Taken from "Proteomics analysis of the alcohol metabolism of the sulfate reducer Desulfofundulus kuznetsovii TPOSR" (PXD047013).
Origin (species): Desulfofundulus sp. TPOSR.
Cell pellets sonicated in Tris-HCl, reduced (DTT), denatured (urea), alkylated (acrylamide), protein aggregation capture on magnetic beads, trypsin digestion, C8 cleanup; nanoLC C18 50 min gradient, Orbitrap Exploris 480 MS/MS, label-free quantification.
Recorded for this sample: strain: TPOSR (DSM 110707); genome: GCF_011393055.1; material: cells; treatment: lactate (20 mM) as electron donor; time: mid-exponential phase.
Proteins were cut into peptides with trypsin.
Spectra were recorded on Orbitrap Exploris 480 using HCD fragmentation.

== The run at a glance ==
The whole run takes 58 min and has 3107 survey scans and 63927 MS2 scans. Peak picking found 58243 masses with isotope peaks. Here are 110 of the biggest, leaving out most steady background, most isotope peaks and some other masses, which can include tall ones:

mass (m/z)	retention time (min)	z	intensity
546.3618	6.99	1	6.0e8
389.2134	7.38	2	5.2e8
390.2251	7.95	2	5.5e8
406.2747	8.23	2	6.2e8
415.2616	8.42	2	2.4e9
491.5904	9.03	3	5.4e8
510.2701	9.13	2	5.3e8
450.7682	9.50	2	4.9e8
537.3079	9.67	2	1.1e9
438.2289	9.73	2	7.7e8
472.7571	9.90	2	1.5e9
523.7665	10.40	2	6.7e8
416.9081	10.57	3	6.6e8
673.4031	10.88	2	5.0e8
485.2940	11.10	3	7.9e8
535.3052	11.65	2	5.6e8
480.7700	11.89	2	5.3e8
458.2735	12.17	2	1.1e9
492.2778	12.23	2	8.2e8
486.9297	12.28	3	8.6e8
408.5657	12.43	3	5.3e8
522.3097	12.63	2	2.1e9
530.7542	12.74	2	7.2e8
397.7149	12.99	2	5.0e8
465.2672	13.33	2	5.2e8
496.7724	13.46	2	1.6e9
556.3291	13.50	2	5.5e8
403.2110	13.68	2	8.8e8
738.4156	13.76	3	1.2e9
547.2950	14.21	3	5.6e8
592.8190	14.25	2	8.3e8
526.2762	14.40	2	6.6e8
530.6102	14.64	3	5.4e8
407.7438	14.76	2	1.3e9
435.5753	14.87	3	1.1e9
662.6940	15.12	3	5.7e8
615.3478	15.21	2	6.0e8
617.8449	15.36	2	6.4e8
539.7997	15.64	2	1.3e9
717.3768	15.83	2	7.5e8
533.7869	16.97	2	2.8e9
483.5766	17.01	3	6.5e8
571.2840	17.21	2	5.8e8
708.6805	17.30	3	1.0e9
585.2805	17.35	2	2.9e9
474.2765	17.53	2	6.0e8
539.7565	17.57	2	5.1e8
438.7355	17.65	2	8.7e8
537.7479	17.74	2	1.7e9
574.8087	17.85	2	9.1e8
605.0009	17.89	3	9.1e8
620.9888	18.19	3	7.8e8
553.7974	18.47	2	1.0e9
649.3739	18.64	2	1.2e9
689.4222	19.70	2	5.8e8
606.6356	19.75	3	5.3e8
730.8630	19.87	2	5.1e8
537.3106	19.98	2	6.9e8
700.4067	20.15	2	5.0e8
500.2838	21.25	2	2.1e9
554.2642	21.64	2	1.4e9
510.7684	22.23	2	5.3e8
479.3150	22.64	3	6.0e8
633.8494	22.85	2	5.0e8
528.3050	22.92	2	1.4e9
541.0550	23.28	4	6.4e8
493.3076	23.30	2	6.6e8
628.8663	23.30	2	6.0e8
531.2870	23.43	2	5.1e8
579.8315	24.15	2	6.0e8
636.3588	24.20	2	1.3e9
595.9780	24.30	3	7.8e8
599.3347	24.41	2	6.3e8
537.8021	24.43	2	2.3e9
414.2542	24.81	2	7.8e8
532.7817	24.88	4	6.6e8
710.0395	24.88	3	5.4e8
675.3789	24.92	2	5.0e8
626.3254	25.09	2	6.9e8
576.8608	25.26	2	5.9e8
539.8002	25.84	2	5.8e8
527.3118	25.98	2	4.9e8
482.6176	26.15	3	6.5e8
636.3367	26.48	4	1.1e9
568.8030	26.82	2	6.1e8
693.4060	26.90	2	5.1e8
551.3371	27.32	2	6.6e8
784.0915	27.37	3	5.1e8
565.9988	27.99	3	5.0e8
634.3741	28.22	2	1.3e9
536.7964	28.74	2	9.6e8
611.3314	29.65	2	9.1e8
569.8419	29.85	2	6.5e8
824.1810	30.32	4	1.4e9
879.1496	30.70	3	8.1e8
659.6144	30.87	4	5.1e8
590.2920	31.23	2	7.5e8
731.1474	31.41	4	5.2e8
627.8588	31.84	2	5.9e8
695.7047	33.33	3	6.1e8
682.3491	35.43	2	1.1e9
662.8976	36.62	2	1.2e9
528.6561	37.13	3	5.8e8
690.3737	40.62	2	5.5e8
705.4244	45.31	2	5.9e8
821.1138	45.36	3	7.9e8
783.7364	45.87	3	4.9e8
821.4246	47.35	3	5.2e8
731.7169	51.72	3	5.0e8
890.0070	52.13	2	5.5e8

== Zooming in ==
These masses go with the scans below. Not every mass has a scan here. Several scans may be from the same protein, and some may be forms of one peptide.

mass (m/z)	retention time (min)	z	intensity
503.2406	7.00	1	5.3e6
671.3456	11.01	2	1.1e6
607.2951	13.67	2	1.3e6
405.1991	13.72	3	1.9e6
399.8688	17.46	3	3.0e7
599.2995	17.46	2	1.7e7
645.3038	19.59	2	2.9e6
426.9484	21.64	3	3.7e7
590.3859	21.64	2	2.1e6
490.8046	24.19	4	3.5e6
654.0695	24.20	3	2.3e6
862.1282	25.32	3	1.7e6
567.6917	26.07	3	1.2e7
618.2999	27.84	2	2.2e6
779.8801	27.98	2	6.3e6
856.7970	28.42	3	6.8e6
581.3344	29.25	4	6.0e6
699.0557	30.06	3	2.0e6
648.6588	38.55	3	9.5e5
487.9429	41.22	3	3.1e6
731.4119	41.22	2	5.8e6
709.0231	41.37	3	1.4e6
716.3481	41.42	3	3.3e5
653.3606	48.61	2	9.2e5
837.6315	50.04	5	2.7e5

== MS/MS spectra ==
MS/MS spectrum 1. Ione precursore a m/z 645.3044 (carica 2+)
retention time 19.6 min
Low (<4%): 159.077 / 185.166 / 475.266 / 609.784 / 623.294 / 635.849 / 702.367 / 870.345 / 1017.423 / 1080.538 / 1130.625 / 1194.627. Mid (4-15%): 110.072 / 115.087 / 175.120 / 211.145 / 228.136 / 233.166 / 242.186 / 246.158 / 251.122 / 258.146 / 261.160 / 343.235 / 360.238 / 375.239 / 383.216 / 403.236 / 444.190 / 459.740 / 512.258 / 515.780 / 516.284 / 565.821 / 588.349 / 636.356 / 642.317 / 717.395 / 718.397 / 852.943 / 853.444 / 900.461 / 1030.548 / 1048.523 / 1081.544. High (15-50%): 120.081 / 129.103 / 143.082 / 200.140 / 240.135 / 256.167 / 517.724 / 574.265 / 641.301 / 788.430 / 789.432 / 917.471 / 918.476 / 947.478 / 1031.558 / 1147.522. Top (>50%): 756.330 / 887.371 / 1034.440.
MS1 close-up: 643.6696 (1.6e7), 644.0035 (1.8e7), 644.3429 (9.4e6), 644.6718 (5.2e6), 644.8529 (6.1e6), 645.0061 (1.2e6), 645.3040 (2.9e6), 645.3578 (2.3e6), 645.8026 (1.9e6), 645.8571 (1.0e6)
Top candidate: AALFMDEEHAR
Chance of being right: 99%
Runners-up: none
Protein: Uncharacterized conserved protein YloU, alkaline shock protein (Asp23) family (SAMN02745219_00945, A0A1M6DKB0, Desulfofundulus thermosubterraneus)
Annotation: 110.072 [imm. H], 115.087 [a2], 120.081 [imm. F], 143.082 [b2], 175.120 [y1], 233.166 [int(LF-CO)], 246.158 [y2], 256.167 [b3], 261.160 [int(LF)], 375.239 [a4], 383.216 [y3], 403.236 [b4], 444.190 [y7^2], 512.258 [y4], 517.724 [y8^2], 574.265 [y9^2], 609.784 [y10^2], 623.294 [y5-H2O], 641.301 [y5], 756.330 [y6], 870.345 [y7-NH3], 887.371 [y7], 1034.440 [y8], 1147.522 [y9]
Likely interfering peptide: GTVIEAELDKGR (2+, m/z 644.36): 159.077 [b2], 258.146 [b3], 360.238 [y3], 475.266 [y4], 588.349 [y5], 717.395 [y6], 788.430 [y7], 917.471 [y8]

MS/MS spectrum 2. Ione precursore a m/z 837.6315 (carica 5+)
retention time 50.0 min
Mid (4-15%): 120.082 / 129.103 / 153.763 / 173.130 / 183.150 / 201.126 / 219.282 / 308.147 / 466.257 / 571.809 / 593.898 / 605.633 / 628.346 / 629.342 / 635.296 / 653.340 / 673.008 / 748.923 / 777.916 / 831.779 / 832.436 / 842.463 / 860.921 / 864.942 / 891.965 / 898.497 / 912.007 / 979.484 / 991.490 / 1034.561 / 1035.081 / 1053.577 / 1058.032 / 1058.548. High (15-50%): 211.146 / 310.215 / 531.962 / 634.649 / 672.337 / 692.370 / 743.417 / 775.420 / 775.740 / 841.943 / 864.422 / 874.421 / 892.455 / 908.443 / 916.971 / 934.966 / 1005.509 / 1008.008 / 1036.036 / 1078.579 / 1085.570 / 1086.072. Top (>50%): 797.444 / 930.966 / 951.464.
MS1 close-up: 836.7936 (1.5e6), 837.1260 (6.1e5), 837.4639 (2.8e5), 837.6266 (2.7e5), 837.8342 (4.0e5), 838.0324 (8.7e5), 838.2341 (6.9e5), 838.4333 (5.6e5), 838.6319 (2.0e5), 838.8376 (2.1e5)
Top candidate: no reliable match

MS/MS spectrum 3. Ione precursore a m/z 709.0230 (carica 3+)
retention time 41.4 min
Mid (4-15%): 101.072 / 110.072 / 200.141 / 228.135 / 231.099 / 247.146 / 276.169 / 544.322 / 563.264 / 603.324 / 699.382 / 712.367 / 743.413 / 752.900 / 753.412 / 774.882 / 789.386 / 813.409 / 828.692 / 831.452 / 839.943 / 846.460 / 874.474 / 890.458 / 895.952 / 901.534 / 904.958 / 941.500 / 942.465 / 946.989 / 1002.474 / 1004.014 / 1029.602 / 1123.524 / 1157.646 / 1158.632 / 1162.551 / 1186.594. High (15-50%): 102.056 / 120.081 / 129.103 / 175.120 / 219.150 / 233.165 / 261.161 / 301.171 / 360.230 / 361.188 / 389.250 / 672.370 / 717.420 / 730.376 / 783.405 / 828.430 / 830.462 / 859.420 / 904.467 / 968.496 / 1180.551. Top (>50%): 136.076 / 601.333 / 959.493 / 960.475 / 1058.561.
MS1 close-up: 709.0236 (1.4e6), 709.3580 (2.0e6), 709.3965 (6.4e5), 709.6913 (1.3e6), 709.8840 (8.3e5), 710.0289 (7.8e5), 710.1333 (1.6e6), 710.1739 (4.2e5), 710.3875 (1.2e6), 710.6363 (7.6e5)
Top candidate: VFNIESIAAGYTEEPDITR
Chance of being right: 99%
Runners-up: none
Protein: Acetolactate synthase small subunit (SAMN02745219_02641, A0A1M6JL77, Desulfofundulus thermosubterraneus)
Annotation: 102.056 [imm. E], 120.081 [imm. F], 136.076 [imm. Y], 175.120 [y1], 200.141 [int(NI-CO)], 219.150 [a2], 228.135 [int(NI)], 231.099 [int(TE)], 247.146 [b2], 276.169 [y2], 301.171 [y5^2], 361.188 [b3], 389.250 [y3], 601.333 [y5], 603.324 [b5], 712.367 [y6-H2O], 730.376 [y6], 859.420 [y7], 874.474 [b8], 942.465 [y8-H2O], 960.475 [y8], 1123.524 [y9], 1162.551 [y10-H2O], 1180.551 [y10]

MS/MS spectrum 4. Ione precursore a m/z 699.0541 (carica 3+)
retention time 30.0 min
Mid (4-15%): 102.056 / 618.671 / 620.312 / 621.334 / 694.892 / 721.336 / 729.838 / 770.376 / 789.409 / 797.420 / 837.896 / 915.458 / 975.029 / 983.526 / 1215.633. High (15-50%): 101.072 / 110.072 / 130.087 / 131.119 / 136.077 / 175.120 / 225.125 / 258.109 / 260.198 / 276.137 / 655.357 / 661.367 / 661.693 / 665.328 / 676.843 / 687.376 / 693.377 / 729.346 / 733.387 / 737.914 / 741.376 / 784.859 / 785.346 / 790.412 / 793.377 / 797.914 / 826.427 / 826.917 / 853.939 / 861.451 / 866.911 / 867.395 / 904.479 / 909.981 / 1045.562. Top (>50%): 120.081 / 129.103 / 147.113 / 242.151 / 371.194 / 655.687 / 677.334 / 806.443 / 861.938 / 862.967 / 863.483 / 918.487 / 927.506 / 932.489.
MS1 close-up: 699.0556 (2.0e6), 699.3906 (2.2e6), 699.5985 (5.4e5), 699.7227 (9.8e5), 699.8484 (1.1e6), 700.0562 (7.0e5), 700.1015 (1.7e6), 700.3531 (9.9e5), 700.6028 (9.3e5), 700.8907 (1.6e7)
Top candidate: unassigned

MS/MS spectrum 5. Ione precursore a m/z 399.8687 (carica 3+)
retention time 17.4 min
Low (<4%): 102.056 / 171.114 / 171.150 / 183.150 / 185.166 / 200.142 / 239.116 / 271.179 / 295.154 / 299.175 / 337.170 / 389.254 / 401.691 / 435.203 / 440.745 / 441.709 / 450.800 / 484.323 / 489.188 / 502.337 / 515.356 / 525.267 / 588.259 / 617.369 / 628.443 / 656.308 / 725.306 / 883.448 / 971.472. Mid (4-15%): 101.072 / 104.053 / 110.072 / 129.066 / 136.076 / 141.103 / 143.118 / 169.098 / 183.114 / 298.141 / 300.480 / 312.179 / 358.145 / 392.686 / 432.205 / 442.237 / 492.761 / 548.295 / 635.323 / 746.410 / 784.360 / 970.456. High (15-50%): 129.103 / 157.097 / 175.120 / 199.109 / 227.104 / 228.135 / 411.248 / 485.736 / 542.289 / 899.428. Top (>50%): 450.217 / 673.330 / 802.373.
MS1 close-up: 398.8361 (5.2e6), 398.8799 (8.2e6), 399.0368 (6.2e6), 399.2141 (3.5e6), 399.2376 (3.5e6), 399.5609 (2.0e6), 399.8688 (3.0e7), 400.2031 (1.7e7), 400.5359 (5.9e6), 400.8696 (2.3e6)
Top candidate: AGVAPEMMVHR
Chance of being right: 99%
Runners-up: none
Protein: Dihydroxy-acid dehydratase (ilvD, A0A6N7INU7, Desulfofundulus thermobenzoicus)
Annotation: 101.072 [a2], 102.056 [imm. E], 104.053 [imm. M], 110.072 [imm. H], 129.066 [b2], 129.103 [int(GV-CO)], 141.103 [int(AP-CO)], 143.118 [int(VA-CO)], 157.097 [int(GV)], 169.098 [int(AP)], 171.114 [int(VA)], 175.120 [y1], 199.109 [int(PE-CO)], 200.142 [a3], 227.104 [int(PE)], 228.135 [b3], 271.179 [a4], 295.154 [y2-NH3], 298.141 [int(APE)], 299.175 [b4], 312.179 [y2], 337.170 [y5^2], 358.145 [int(PEM)], 392.686 [y6-H2O^2], 401.691 [y6^2], 411.248 [y3], 441.709 [y7-NH3^2], 450.217 [y7^2], 485.736 [y8^2], 489.188 [int(PEMM)], 525.267 [b6], 542.289 [y4], 588.259 [int(PEMMV)], 656.308 [b7], 673.330 [y5], 784.360 [y6-H2O], 802.373 [y6], 899.428 [y7], 970.456 [y8]

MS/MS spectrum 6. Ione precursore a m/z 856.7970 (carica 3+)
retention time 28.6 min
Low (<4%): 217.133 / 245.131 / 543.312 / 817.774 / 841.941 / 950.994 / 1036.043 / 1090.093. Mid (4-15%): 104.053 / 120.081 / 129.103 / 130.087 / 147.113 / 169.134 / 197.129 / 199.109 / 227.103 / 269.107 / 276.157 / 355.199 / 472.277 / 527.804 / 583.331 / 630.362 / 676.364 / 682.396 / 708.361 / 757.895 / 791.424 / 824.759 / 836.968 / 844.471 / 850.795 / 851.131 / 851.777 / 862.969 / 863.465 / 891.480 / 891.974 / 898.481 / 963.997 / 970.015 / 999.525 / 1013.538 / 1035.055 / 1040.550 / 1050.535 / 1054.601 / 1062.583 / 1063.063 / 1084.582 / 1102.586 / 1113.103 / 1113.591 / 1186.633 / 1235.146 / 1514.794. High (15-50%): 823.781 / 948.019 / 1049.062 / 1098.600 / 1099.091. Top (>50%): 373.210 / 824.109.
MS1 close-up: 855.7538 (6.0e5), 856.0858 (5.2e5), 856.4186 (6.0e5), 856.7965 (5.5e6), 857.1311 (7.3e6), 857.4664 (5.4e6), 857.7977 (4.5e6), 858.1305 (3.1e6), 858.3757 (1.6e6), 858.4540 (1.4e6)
Top candidate: VPFTGKHELRDAYPLGLMAVPEK
Chance of being right: 75%
Runners-up: none of these (confidence 25%)
Annotation: 104.053 [imm. M], 120.081 [imm. F], 129.103 [y1-H2O], 130.087 [y1-NH3], 147.113 [y1], 169.134 [a2], 197.129 [b2], 199.109 [int(PE-CO)], 217.133 [int(PF-CO)], 227.103 [int(PE)], 245.131 [int(PF)], 276.157 [y2], 355.199 [y3-H2O], 373.210 [y3], 472.277 [y4], 527.804 [y10^2], 543.312 [y5], 583.331 [b10^2], 630.362 [b6], 676.364 [b12^2], 757.895 [b13^2], 791.424 [y21^3], 823.781 [y22^3], 824.109 [y22^3 isotope], 836.968 [y15^2], 844.471 [y8], 850.795 [parent-H2O^3], 851.131 [parent-NH3^3], 862.969 [b15^2], 863.465 [b15^2 isotope], 891.480 [b16^2], 891.974 [b16^2 isotope], 948.019 [b17^2], 970.015 [y17^2], 1013.538 [b18^2], 1040.550 [b19-NH3^2], 1049.062 [b19^2], 1054.601 [y10], 1062.583 [y19^2], 1090.093 [b20-NH3^2], 1098.600 [b20^2], 1113.103 [y20^2], 1186.633 [y21^2], 1235.146 [y22^2], 1514.794 [b13]

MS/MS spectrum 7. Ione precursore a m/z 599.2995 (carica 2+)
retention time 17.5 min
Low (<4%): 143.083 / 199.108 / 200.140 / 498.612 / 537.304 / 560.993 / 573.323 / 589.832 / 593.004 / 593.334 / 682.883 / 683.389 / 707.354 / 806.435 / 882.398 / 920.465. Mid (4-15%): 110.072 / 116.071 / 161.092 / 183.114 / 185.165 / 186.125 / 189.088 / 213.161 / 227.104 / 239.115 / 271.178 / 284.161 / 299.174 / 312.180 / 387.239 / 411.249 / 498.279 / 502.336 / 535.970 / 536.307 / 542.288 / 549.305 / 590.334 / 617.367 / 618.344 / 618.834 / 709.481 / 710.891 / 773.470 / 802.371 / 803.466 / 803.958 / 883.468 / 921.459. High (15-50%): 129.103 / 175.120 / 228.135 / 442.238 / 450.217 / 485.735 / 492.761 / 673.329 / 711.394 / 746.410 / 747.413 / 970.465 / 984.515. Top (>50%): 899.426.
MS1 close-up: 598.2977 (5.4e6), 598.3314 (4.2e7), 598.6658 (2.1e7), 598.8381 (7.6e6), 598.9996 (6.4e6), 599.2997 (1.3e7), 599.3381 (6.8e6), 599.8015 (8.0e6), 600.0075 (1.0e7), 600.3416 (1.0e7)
Same neutral mass as scan 5, at another charge and at about the same time. The peaks in common include scan 5's y3, y4, y5, y6, y7, y7^2, y8 and y8^2.
Top candidate: AGVAPEMMVHR
Chance of being right: 99%
Runners-up: none
Protein: Dihydroxy-acid dehydratase (ilvD, A0A6N7INU7, Desulfofundulus thermobenzoicus)
Annotation: 110.072 [imm. H], 175.120 [y1], 199.108 [int(PE-CO)], 200.140 [a3], 227.104 [int(PE)], 228.135 [b3], 271.178 [a4], 299.174 [b4], 312.180 [y2], 411.249 [y3], 450.217 [y7^2], 485.735 [y8^2], 542.288 [y4], 673.329 [y5], 802.371 [y6], 882.398 [y7-NH3], 899.426 [y7], 970.465 [y8]

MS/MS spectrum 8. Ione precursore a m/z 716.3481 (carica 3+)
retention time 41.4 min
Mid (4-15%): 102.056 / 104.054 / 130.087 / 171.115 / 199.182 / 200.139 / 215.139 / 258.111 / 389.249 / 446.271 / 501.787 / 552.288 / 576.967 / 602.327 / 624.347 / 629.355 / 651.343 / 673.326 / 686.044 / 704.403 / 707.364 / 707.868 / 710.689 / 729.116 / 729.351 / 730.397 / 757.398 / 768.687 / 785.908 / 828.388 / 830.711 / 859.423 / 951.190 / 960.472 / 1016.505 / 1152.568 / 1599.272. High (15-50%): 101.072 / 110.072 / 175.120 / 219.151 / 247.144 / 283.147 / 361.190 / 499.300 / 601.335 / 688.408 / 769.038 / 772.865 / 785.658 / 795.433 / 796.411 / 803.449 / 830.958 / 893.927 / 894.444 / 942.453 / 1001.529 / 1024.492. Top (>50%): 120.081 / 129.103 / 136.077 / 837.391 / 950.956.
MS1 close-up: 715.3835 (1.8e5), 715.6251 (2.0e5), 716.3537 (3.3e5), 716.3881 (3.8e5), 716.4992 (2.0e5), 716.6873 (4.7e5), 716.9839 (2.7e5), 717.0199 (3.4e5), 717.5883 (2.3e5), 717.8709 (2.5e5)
Top candidate: none found

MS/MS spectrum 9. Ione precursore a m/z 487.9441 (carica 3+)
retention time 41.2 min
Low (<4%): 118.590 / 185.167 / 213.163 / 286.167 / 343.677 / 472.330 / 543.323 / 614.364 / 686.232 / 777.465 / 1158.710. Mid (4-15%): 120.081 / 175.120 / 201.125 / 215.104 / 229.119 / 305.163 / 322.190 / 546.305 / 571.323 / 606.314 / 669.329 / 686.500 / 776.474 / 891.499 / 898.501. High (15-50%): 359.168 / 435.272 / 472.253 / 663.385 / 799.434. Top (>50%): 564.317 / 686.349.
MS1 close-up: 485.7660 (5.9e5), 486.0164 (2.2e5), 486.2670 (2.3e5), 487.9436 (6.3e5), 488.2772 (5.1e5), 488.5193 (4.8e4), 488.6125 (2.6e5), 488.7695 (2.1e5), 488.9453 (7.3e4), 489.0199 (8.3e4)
Top candidate: RSDIVDIVEIFR
Chance of being right: 99%
Runners-up: none
Protein: Acetolactate synthase small subunit (SAMN02745219_02641, A0A1M6JL77, Desulfofundulus thermosubterraneus)
Annotation: 120.081 [imm. F], 175.120 [y1], 201.125 [int(DI-CO)], 215.104 [int(VD)], 229.119 [int(DI)], 286.167 [b5^2], 305.163 [y2-NH3], 322.190 [y2], 343.677 [b6^2], 359.168 [b3], 435.272 [y3], 472.253 [b4], 543.323 [y9-H2O^2], 546.305 [y4-H2O], 564.317 [y4], 571.323 [b5], 663.385 [y5], 669.329 [b6-NH3], 686.349 [b6], 776.474 [y6], 799.434 [b7], 891.499 [y7], 898.501 [b8]

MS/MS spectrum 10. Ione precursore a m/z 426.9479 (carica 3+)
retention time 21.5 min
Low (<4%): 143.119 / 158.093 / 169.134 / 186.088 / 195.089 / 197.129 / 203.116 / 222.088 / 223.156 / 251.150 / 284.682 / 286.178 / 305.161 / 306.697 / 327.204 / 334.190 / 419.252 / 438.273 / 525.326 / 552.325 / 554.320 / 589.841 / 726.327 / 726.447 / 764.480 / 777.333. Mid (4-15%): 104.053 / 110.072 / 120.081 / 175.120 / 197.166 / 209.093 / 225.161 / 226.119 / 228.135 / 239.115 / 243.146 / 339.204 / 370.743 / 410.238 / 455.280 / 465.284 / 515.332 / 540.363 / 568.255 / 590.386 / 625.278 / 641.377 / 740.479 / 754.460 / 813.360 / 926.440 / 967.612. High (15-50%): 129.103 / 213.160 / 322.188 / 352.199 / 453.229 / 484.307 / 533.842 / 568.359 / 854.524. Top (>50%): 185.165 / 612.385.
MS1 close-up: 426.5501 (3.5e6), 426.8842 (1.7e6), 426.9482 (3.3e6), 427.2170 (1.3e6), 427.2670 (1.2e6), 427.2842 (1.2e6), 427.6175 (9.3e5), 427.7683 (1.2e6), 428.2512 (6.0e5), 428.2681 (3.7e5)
Top candidate: VLVLNKPGVLAR
Chance of being right: 99%
Runners-up: none
Protein: Acetolactate synthase small subunit (SAMN02745219_02641, A0A1M6JL77, Desulfofundulus thermosubterraneus)
Annotation: 158.093 [y1-NH3], 175.120 [y1], 185.165 [a2], 213.160 [b2], 228.135 [int(LN)], 243.146 [int(NK)], 306.697 [y6^2], 327.204 [int(VLN)], 370.743 [y7^2], 419.252 [y8-NH3^2], 438.273 [int(PGVLA)], 484.307 [y9^2], 515.332 [y5], 525.326 [y10-NH3^2], 533.842 [y10^2], 590.386 [y11^2], 612.385 [y6], 740.479 [y7], 854.524 [y8], 967.612 [y9]

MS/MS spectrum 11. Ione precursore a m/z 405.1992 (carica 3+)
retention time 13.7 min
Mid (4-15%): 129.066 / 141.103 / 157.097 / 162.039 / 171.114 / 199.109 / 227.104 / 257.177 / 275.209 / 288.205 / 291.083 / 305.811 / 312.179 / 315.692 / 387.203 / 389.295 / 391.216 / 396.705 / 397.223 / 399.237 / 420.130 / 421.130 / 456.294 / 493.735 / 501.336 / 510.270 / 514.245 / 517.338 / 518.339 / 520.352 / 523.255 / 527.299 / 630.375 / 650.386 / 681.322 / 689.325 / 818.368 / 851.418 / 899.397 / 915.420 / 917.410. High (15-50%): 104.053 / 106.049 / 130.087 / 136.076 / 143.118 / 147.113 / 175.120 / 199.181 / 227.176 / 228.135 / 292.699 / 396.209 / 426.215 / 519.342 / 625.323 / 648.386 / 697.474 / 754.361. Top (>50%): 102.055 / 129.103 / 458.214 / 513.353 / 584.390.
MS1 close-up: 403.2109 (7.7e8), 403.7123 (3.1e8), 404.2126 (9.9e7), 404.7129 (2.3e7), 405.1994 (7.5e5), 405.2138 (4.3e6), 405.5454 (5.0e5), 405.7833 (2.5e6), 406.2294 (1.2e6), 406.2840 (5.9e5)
Relative to scan 7, this peptide measures about 15.99 Da heavier. Shared peaks include that scan's b3, y1 and y2. Moved by the same mass, divided by the ion's charge: scan 7's y5 to 689.325, y6 to 818.368, y7 to 915.420, y7^2 to 458.214, y8^2 to 493.735.
Top candidate: AGVAPEMM(ox)VHR
Chance of being right: 65%
Runners-up: AGVAPEM(ox)MVHR (confidence 25%)
Protein: Dihydroxy-acid dehydratase (ilvD, A0A6N7INU7, Desulfofundulus thermobenzoicus)
Annotation under the best match: 102.055 [imm. E], 104.053 [imm. M], 129.066 [b2], 175.120 [y1], 228.135 [b3], 312.179 [y2], 426.215 [y7-CH4SO^2], 458.214 [y7^2], 493.735 [y8^2], 625.323 [y5-CH4SO], 689.325 [y5], 818.368 [y6], 851.418 [y7-CH4SO], 915.420 [y7]

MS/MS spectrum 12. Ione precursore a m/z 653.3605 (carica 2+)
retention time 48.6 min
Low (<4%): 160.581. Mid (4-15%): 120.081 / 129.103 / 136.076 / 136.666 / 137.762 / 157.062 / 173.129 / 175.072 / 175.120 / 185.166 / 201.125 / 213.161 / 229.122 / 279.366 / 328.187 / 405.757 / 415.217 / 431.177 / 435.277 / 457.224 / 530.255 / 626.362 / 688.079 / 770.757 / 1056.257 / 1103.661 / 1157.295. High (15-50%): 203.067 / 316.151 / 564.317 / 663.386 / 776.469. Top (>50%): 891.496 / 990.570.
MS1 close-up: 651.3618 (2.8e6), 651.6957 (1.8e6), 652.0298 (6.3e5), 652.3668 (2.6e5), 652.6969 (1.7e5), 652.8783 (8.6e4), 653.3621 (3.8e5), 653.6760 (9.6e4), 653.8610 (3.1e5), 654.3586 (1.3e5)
Compared with scan 9, the neutral mass is about 156.10 Da lighter. The peaks in common include scan 9's y1, y3, y4, y5, y6 and y7. Moved by the same mass: scan 9's b3 to 203.067 (b2 here), b4 to 316.151 (b3 here), b5 to 415.217 (b4 here), b6 to 530.255 (b5 here).
Top candidate: SDIVDIVEIFR
Chance of being right: 99%
Runners-up: none
Protein: Acetolactate synthase small subunit (SAMN02745219_02641, A0A1M6JL77, Desulfofundulus thermosubterraneus)
Annotation: 120.081 [imm. F], 175.072 [a2], 175.120 [y1], 185.166 [int(IV-CO)], 203.067 [b2], 213.161 [int(IV)], 316.151 [b3], 328.187 [int(DIV)], 415.217 [b4], 435.277 [y3], 530.255 [b5], 564.317 [y4], 663.386 [y5], 776.469 [y6], 891.496 [y7], 990.570 [y8], 1103.661 [y9]

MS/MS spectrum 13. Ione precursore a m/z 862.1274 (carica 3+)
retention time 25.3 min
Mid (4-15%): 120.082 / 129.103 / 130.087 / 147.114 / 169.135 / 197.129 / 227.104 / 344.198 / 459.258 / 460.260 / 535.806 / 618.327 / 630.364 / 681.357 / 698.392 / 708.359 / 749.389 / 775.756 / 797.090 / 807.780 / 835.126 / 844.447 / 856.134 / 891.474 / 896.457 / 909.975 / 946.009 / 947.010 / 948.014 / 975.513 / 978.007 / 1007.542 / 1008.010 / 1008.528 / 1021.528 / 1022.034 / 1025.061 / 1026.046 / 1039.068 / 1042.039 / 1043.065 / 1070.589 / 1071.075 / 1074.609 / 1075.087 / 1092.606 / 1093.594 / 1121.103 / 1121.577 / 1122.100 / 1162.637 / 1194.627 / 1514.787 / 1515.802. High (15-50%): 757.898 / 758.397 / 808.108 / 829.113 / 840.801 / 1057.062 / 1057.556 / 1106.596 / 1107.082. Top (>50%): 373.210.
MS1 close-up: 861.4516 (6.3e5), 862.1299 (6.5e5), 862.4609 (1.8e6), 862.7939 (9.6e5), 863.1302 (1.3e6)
Top candidate: VPFTGKHELRDAYPLGLM(ox)AVPEK
Chance of being right: 75%
Runners-up: none of these (confidence 25%)
Annotation: 120.082 [imm. F], 129.103 [y1-H2O], 130.087 [y1-NH3], 147.114 [y1], 169.135 [a2], 197.129 [b2], 227.104 [int(PE)], 344.198 [b3], 373.210 [y3], 535.806 [y10^2], 630.364 [b6], 749.389 [b13-NH3^2], 757.898 [b13^2], 758.397 [b13^2 isotope], 840.801 [parent-CH4SO^3], 856.134 [parent-H2O^3], 891.474 [b16^2], 896.457 [b8], 946.009 [y17-CH4SO^2], 948.014 [b17^2], 978.007 [y17^2], 1021.528 [b18^2], 1022.034 [b18^2 isotope], 1042.039 [y18^2], 1057.062 [b19^2], 1057.556 [b19^2 isotope], 1070.589 [y10], 1106.596 [b20^2], 1121.103 [y20^2], 1194.627 [y21^2], 1514.787 [b13], 1515.802 [b13 isotope]

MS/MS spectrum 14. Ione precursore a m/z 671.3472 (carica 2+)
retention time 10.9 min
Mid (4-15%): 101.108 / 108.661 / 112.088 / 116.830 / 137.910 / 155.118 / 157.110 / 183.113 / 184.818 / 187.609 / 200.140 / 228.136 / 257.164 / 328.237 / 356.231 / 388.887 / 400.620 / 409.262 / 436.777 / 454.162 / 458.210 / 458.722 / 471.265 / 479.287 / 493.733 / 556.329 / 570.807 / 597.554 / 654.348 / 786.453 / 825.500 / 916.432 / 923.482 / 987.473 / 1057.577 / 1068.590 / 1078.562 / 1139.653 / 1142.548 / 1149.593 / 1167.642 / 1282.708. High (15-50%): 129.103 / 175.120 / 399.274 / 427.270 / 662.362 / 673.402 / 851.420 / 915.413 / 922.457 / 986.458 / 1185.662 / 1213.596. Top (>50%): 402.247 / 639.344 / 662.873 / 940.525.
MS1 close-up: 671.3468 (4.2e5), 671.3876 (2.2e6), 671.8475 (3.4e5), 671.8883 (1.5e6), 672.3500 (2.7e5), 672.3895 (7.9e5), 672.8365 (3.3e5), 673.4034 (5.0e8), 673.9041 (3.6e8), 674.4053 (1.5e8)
Top candidate: KAGVAPEMM(ox)VHR
Chance of being right: 55%
Runners-up: KAGVAPEM(ox)MVHR (confidence 45%)
Protein: Dihydroxy-acid dehydratase (ilvD, A0A6N7INU7, Desulfofundulus thermobenzoicus)
Annotation under the best match: 101.108 [a1], 112.088 [imm. R-NH3], 157.110 [y1-H2O], 175.120 [y1], 183.113 [b2-NH3], 200.140 [b2], 228.136 [int(AGV)], 257.164 [b3], 328.237 [a4], 356.231 [b4], 399.274 [a5], 409.262 [b5-H2O], 427.270 [b5], 458.210 [y7^2], 493.733 [y8^2], 639.344 [parent-CH4SO^2], 851.420 [y7-CH4SO], 915.413 [y7], 922.457 [y8-CH4SO], 986.458 [y8], 1142.548 [y10], 1149.593 [y11-CH4SO], 1213.596 [y11]
Likely interfering peptide: RKAAEVVADQVR (2+, m/z 671.39): 402.247 [y3], 786.453 [y7], 825.500 [b8], 940.525 [b9], 1068.590 [b10], 1185.662 [y11]

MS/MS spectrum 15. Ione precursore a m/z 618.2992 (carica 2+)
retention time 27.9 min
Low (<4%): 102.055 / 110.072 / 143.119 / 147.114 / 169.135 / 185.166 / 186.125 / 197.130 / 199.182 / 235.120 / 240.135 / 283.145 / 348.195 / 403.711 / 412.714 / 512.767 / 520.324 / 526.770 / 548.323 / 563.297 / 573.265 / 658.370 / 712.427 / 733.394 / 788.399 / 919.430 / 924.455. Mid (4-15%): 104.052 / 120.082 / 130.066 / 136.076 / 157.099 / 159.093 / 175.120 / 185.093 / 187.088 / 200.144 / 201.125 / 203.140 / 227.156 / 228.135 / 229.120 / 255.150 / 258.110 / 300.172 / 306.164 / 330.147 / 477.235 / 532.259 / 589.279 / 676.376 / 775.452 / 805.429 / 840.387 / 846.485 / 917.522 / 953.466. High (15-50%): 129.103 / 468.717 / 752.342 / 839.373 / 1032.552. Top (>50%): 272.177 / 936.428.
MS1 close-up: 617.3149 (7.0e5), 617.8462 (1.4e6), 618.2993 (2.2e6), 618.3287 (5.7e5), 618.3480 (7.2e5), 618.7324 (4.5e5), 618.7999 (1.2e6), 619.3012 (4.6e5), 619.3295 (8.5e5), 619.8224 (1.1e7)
Top candidate: WIPSYGPEMR
Chance of being right: 99%
Runners-up: none
Protein: 2-oxoglutarate ferredoxin oxidoreductase subunit gamma (SAMN02745219_02232, A0A1M6I7J1, Desulfofundulus thermosubterraneus)
Annotation: 102.055 [imm. E], 104.052 [imm. M], 136.076 [imm. Y], 157.099 [int(PS-CO)], 159.093 [imm. W], 175.120 [y1], 185.093 [int(PS)], 272.177 [a2], 300.172 [b2], 306.164 [y2], 468.717 [y8^2], 532.259 [y4], 589.279 [y5], 752.342 [y6], 839.373 [y7], 936.428 [y8]

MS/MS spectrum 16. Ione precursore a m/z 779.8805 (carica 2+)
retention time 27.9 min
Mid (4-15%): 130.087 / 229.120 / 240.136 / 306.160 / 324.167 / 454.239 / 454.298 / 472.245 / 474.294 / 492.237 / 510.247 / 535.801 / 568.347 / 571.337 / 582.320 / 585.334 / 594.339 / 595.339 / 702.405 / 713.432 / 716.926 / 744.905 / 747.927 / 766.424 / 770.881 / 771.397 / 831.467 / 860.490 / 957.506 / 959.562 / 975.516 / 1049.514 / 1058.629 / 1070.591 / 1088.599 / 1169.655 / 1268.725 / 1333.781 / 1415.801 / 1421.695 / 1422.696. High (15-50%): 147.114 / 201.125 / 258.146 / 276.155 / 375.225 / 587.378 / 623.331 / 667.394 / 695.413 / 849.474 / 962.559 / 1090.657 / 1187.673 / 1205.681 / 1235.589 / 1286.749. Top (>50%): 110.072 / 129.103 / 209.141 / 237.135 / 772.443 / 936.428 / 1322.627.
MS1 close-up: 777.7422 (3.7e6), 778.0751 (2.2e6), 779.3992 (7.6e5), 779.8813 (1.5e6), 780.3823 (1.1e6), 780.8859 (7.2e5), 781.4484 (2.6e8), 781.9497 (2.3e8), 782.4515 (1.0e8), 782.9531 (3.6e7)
Compared with scan 15, this peptide measures about 323.16 Da heavier. The peaks in common include that scan's y2 and y8. Moved by the same mass: scan 15's b2 to 623.331 (b5 here).
Top candidate: HVSWIPSYGPEMR
Chance of being right: 99%
Runners-up: none
Protein: 2-oxoglutarate ferredoxin oxidoreductase subunit gamma (SAMN02745219_02232, A0A1M6I7J1, Desulfofundulus thermosubterraneus)
Annotation: 110.072 [imm. H], 209.141 [a2], 237.135 [b2], 306.160 [y2], 324.167 [b3], 492.237 [b4-H2O], 510.247 [b4], 595.339 [a5], 623.331 [b5], 770.881 [parent-H2O^2], 936.428 [y8], 1049.514 [y9], 1235.589 [y10], 1322.627 [y11], 1421.695 [y12], 1422.696 [y12 isotope]

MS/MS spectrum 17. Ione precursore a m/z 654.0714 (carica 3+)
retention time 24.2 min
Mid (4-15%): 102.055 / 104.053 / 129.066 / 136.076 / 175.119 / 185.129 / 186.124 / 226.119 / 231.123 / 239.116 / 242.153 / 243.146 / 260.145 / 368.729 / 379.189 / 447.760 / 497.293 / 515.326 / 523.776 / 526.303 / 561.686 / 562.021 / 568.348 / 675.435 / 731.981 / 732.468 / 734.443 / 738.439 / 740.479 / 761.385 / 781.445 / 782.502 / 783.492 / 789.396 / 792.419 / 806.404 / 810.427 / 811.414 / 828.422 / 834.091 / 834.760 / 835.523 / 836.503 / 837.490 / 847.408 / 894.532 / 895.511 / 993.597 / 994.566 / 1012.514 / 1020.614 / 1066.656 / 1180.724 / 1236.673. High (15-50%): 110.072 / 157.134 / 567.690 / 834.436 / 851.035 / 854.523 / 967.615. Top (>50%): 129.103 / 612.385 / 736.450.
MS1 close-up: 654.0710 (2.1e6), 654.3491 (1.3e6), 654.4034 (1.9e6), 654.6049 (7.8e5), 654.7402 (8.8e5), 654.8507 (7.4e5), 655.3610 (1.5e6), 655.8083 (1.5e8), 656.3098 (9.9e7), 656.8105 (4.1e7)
Against scan 10, this peptide measures about 681.37 Da heavier. Shared peaks include scan 10's y1, y5, y6, y7, y8 and y9. Moved by the same mass: that scan's b2 to 894.532 (b8 here).
Top candidate: MKHTLAVLVLNKPGVLAR
Chance of being right: 99%
Runners-up: none
Protein: Acetolactate synthase small subunit (SAMN02745219_02641, A0A1M6JL77, Desulfofundulus thermosubterraneus)
Annotation: 104.053 [imm. M], 110.072 [imm. H], 175.119 [y1], 260.145 [b2], 379.189 [b3-H2O], 447.760 [b8^2], 497.293 [b9^2], 515.326 [y5], 567.690 [y16^3], 612.385 [y6], 675.435 [y13^2], 731.981 [y14^2], 740.479 [y7], 781.445 [b7], 782.502 [y15^2], 837.490 [y8-NH3], 851.035 [y16^2], 854.523 [y8], 894.532 [b8], 967.615 [y9], 993.597 [b9], 1066.656 [y10]

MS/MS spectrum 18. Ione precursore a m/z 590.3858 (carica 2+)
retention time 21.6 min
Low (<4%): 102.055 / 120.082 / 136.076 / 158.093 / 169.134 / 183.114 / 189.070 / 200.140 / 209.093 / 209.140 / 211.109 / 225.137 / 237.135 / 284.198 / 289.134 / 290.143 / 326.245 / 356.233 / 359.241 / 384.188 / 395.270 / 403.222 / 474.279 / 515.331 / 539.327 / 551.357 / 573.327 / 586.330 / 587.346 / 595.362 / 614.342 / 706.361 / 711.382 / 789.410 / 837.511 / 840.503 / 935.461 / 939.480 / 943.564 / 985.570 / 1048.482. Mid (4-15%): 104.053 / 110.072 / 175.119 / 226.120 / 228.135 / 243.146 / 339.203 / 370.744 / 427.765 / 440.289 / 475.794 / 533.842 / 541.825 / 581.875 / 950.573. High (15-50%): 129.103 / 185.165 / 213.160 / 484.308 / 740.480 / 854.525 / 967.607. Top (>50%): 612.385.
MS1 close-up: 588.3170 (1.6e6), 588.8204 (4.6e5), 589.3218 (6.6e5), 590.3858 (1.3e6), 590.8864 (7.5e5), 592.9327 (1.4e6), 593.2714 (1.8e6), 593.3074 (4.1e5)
Against scan 10, the neutral mass is about 99.06 Da lighter. The two peak together, so the shorter may have broken off the longer in the ion source. Shared peaks include scan 10's y5, y6, y7, y7^2, y8, y9, y9^2 and y10^2.
Top candidate: LVLNKPGVLAR
Chance of being right: 99%
Runners-up: none
Protein: Acetolactate synthase small subunit (SAMN02745219_02641, A0A1M6JL77, Desulfofundulus thermosubterraneus)
Annotation: 158.093 [y1-NH3], 175.119 [y1], 185.165 [a2], 200.140 [int(LN-CO)], 213.160 [b2], 228.135 [int(LN)], 243.146 [int(NK)], 284.198 [int(VLA)], 326.245 [b3], 356.233 [int(LNK)], 359.241 [y3], 370.744 [y7^2], 427.765 [y8^2], 440.289 [b4], 475.794 [y9-NH3^2], 484.308 [y9^2], 515.331 [y5], 533.842 [y10^2], 551.357 [b5-NH3], 581.875 [parent-NH3^2], 595.362 [y6-NH3], 612.385 [y6], 740.480 [y7], 854.525 [y8], 950.573 [y9-NH3], 967.607 [y9]

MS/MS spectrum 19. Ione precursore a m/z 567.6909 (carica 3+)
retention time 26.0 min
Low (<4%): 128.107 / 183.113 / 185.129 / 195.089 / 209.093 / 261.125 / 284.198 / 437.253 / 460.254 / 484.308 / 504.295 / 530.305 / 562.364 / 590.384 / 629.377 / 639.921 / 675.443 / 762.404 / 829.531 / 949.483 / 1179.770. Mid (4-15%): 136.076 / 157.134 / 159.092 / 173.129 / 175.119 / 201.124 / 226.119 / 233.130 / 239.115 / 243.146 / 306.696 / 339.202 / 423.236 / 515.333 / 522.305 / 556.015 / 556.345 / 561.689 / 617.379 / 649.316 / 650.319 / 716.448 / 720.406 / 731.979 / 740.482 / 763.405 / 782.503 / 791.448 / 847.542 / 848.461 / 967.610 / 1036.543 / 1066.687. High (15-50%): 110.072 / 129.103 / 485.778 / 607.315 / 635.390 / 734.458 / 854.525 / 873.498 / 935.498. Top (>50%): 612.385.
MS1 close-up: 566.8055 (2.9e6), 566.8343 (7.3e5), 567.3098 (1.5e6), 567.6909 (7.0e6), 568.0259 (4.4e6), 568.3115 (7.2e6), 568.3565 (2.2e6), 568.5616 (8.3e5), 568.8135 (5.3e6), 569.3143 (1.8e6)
Against scan 17, this peptide measures about 259.14 Da lighter. Recurring here: scan 17's y5, y6, y7, y8, y9, y13^2, y14^2 and y15^2. Shifted by that mass: that scan's b7 to 522.305 (b5 here), b8 to 635.390 (b6 here), b9 to 734.458 (b7 here).
Top candidate: HTLAVLVLNKPGVLAR
Chance of being right: 99%
Runners-up: none
Protein: Acetolactate synthase small subunit (SAMN02745219_02641, A0A1M6JL77, Desulfofundulus thermosubterraneus)
Annotation: 110.072 [imm. H], 157.134 [int(LA-CO)], 175.119 [y1], 185.129 [int(LA)], 239.115 [b2], 243.146 [int(NK)], 284.198 [int(LAV)], 306.696 [y6^2], 423.236 [b4], 484.308 [y9^2], 504.295 [b5-H2O], 515.333 [y5], 522.305 [b5], 561.689 [parent-H2O^3], 590.384 [y11^2], 612.385 [y6], 617.379 [b6-H2O], 635.390 [b6], 639.921 [y12^2], 675.443 [y13^2], 716.448 [b7-H2O], 731.979 [y14^2], 734.458 [b7], 740.482 [y7], 782.503 [y15^2], 829.531 [b8-H2O], 847.542 [b8], 854.525 [y8], 967.610 [y9], 1066.687 [y10], 1179.770 [y11]
Likely interfering peptide: VTSGAIFEVGR (2+, m/z 568.31): 201.124 [b2], 460.254 [y4], 720.406 [y6], 791.448 [y7], 848.461 [y8], 935.498 [y9], 1036.543 [y10]

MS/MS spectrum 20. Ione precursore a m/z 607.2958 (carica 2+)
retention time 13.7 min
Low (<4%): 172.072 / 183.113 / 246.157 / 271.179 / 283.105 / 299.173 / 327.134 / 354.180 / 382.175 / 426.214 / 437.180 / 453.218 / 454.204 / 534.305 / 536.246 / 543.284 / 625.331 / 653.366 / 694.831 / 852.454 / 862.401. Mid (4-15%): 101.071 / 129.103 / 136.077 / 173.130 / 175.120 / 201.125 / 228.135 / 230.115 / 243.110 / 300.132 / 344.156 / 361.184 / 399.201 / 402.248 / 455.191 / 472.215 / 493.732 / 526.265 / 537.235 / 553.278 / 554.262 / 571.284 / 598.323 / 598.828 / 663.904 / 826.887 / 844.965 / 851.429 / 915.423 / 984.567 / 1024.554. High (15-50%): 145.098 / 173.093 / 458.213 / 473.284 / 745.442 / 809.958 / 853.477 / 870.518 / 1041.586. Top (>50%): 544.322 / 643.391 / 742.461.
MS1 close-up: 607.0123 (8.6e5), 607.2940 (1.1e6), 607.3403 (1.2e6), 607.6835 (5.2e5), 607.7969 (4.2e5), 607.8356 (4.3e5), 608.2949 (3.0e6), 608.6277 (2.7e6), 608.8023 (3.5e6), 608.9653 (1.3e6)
Top candidate: AGVAPEMM(ox)VHR
Chance of being right: 45%
Runners-up: AGVAPEM(ox)MVHR (confidence 45%)
Protein: Dihydroxy-acid dehydratase (ilvD, A0A6N7INU7, Desulfofundulus thermobenzoicus)
Annotation under the best match: 101.071 [a2], 175.120 [y1], 228.135 [b3], 271.179 [a4], 299.173 [b4], 426.214 [y7-CH4SO^2], 458.213 [y7^2], 493.732 [y8^2], 625.331 [y5-CH4SO], 915.423 [y7]

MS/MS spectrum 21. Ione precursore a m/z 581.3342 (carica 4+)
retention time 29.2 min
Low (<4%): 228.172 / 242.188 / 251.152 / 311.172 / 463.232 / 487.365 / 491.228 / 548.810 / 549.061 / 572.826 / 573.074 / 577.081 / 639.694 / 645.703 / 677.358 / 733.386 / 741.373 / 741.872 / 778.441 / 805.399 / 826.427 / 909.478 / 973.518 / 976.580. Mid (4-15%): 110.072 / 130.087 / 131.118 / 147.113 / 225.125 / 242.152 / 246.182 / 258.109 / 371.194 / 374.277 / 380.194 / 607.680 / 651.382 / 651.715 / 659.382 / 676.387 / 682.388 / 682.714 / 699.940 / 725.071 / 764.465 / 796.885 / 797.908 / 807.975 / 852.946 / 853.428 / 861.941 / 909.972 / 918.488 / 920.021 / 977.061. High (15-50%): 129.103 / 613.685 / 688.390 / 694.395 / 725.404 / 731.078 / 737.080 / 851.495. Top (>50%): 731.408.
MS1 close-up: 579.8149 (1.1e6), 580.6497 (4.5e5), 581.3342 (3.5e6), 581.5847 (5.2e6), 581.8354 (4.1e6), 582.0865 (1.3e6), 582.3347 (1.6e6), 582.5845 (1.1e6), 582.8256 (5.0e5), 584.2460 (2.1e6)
Top candidate: none found

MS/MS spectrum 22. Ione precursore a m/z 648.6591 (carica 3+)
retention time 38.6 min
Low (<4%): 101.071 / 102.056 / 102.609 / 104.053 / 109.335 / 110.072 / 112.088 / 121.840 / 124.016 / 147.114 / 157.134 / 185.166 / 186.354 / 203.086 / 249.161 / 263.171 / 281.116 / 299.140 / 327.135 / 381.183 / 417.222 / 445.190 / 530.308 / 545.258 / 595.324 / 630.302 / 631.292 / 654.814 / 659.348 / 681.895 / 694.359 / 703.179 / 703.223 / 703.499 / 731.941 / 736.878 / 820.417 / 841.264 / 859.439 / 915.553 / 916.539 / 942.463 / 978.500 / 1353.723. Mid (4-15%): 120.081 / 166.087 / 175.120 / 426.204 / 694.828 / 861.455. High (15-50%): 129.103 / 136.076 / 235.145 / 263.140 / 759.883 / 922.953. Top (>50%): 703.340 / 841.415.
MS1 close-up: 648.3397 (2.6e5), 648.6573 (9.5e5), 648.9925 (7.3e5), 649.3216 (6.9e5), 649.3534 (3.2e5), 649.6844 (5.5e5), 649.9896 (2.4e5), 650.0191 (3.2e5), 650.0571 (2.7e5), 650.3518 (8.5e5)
Top candidate: VYYIPANELAEELGNAR with a sodium ion in place of a proton (+21.982 Da) (unlocalised)
Chance of being right: 90%
Runners-up: none
Protein: 2-oxoglutarate ferredoxin oxidoreductase subunit gamma (SAMN02745219_02232, A0A1M6I7J1, Desulfofundulus thermosubterraneus)
Annotation: 102.056 [imm. E], 112.088 [imm. R-NH3], 136.076 [imm. Y], 175.120 [y1], 235.145 [a2], 263.140 [b2], 299.140 [int(YY-CO)], 327.135 [int(YY)], 417.222 [y4], 426.204 [b3], 530.308 [y5], 654.814 [y12^2], 659.348 [y6], 694.828 [y13-NH3^2], 703.340 [y13^2], 759.883 [y14^2], 841.415 [y15^2], 922.953 [y16^2]

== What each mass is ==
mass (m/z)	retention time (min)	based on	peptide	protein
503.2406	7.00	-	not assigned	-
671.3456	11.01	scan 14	KAGVAPEMM(ox)VHR (site uncertain)	ilvD
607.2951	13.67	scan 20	AGVAPEMM(ox)VHR (site uncertain)	ilvD
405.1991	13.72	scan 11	AGVAPEMM(ox)VHR (site uncertain)	ilvD
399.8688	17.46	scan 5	AGVAPEMMVHR	ilvD
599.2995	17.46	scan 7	AGVAPEMMVHR	ilvD
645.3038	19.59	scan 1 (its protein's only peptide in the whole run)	AALFMDEEHAR	Uncharacterized conserved protein YloU, alkaline shock protein (Asp23) family (A0A1M6DKB0) (rests on one peptide)
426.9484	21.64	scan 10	VLVLNKPGVLAR	Acetolactate synthase small subunit (A0A1M6JL77)
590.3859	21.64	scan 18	LVLNKPGVLAR	Acetolactate synthase small subunit (A0A1M6JL77)
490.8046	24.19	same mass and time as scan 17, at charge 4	MKHTLAVLVLNKPGVLAR	Acetolactate synthase small subunit (A0A1M6JL77)
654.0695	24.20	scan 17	MKHTLAVLVLNKPGVLAR	Acetolactate synthase small subunit (A0A1M6JL77)
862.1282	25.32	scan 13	VPFTGKHELRDAYPLGLM(ox)AVPEK (uncertain)	-
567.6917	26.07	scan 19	HTLAVLVLNKPGVLAR	Acetolactate synthase small subunit (A0A1M6JL77)
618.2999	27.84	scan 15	WIPSYGPEMR	2-oxoglutarate ferredoxin oxidoreductase subunit gamma (A0A1M6I7J1)
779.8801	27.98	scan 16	HVSWIPSYGPEMR	2-oxoglutarate ferredoxin oxidoreductase subunit gamma (A0A1M6I7J1)
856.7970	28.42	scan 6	VPFTGKHELRDAYPLGLMAVPEK (uncertain)	-
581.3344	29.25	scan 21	not assigned	-
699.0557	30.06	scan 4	not assigned	-
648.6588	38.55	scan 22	VYYIPANELAEELGNAR plus a sodium ion in place of a proton (+21.982 Da), site not determined	2-oxoglutarate ferredoxin oxidoreductase subunit gamma (A0A1M6I7J1)
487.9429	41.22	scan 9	RSDIVDIVEIFR	Acetolactate synthase small subunit (A0A1M6JL77)
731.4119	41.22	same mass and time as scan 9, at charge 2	RSDIVDIVEIFR	Acetolactate synthase small subunit (A0A1M6JL77)
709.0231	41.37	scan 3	VFNIESIAAGYTEEPDITR	Acetolactate synthase small subunit (A0A1M6JL77)
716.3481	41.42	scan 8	not assigned	-
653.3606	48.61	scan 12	SDIVDIVEIFR	Acetolactate synthase small subunit (A0A1M6JL77)
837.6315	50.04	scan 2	not assigned	-

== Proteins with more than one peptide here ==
- Scans 3, 9, 10, 12, 17, 18 and 19: 7 peptides of Acetolactate synthase small subunit (SAMN02745219_02641, A0A1M6JL77, Desulfofundulus thermosubterraneus). These scans cover residues 1-18, 27-45 and 98-109 of its 167 residues.
- Scans 5, 7, 11, 14 and 20: 2 peptides of Dihydroxy-acid dehydratase (ilvD, A0A6N7INU7, Desulfofundulus thermobenzoicus). These scans cover residues 389-400 of its 552 residues.
- Scans 15, 16 and 22: 3 peptides of 2-oxoglutarate ferredoxin oxidoreductase subunit gamma (SAMN02745219_02232, A0A1M6I7J1, Desulfofundulus thermosubterraneus). These scans cover residues 32-44 and 109-125 of its 186 residues.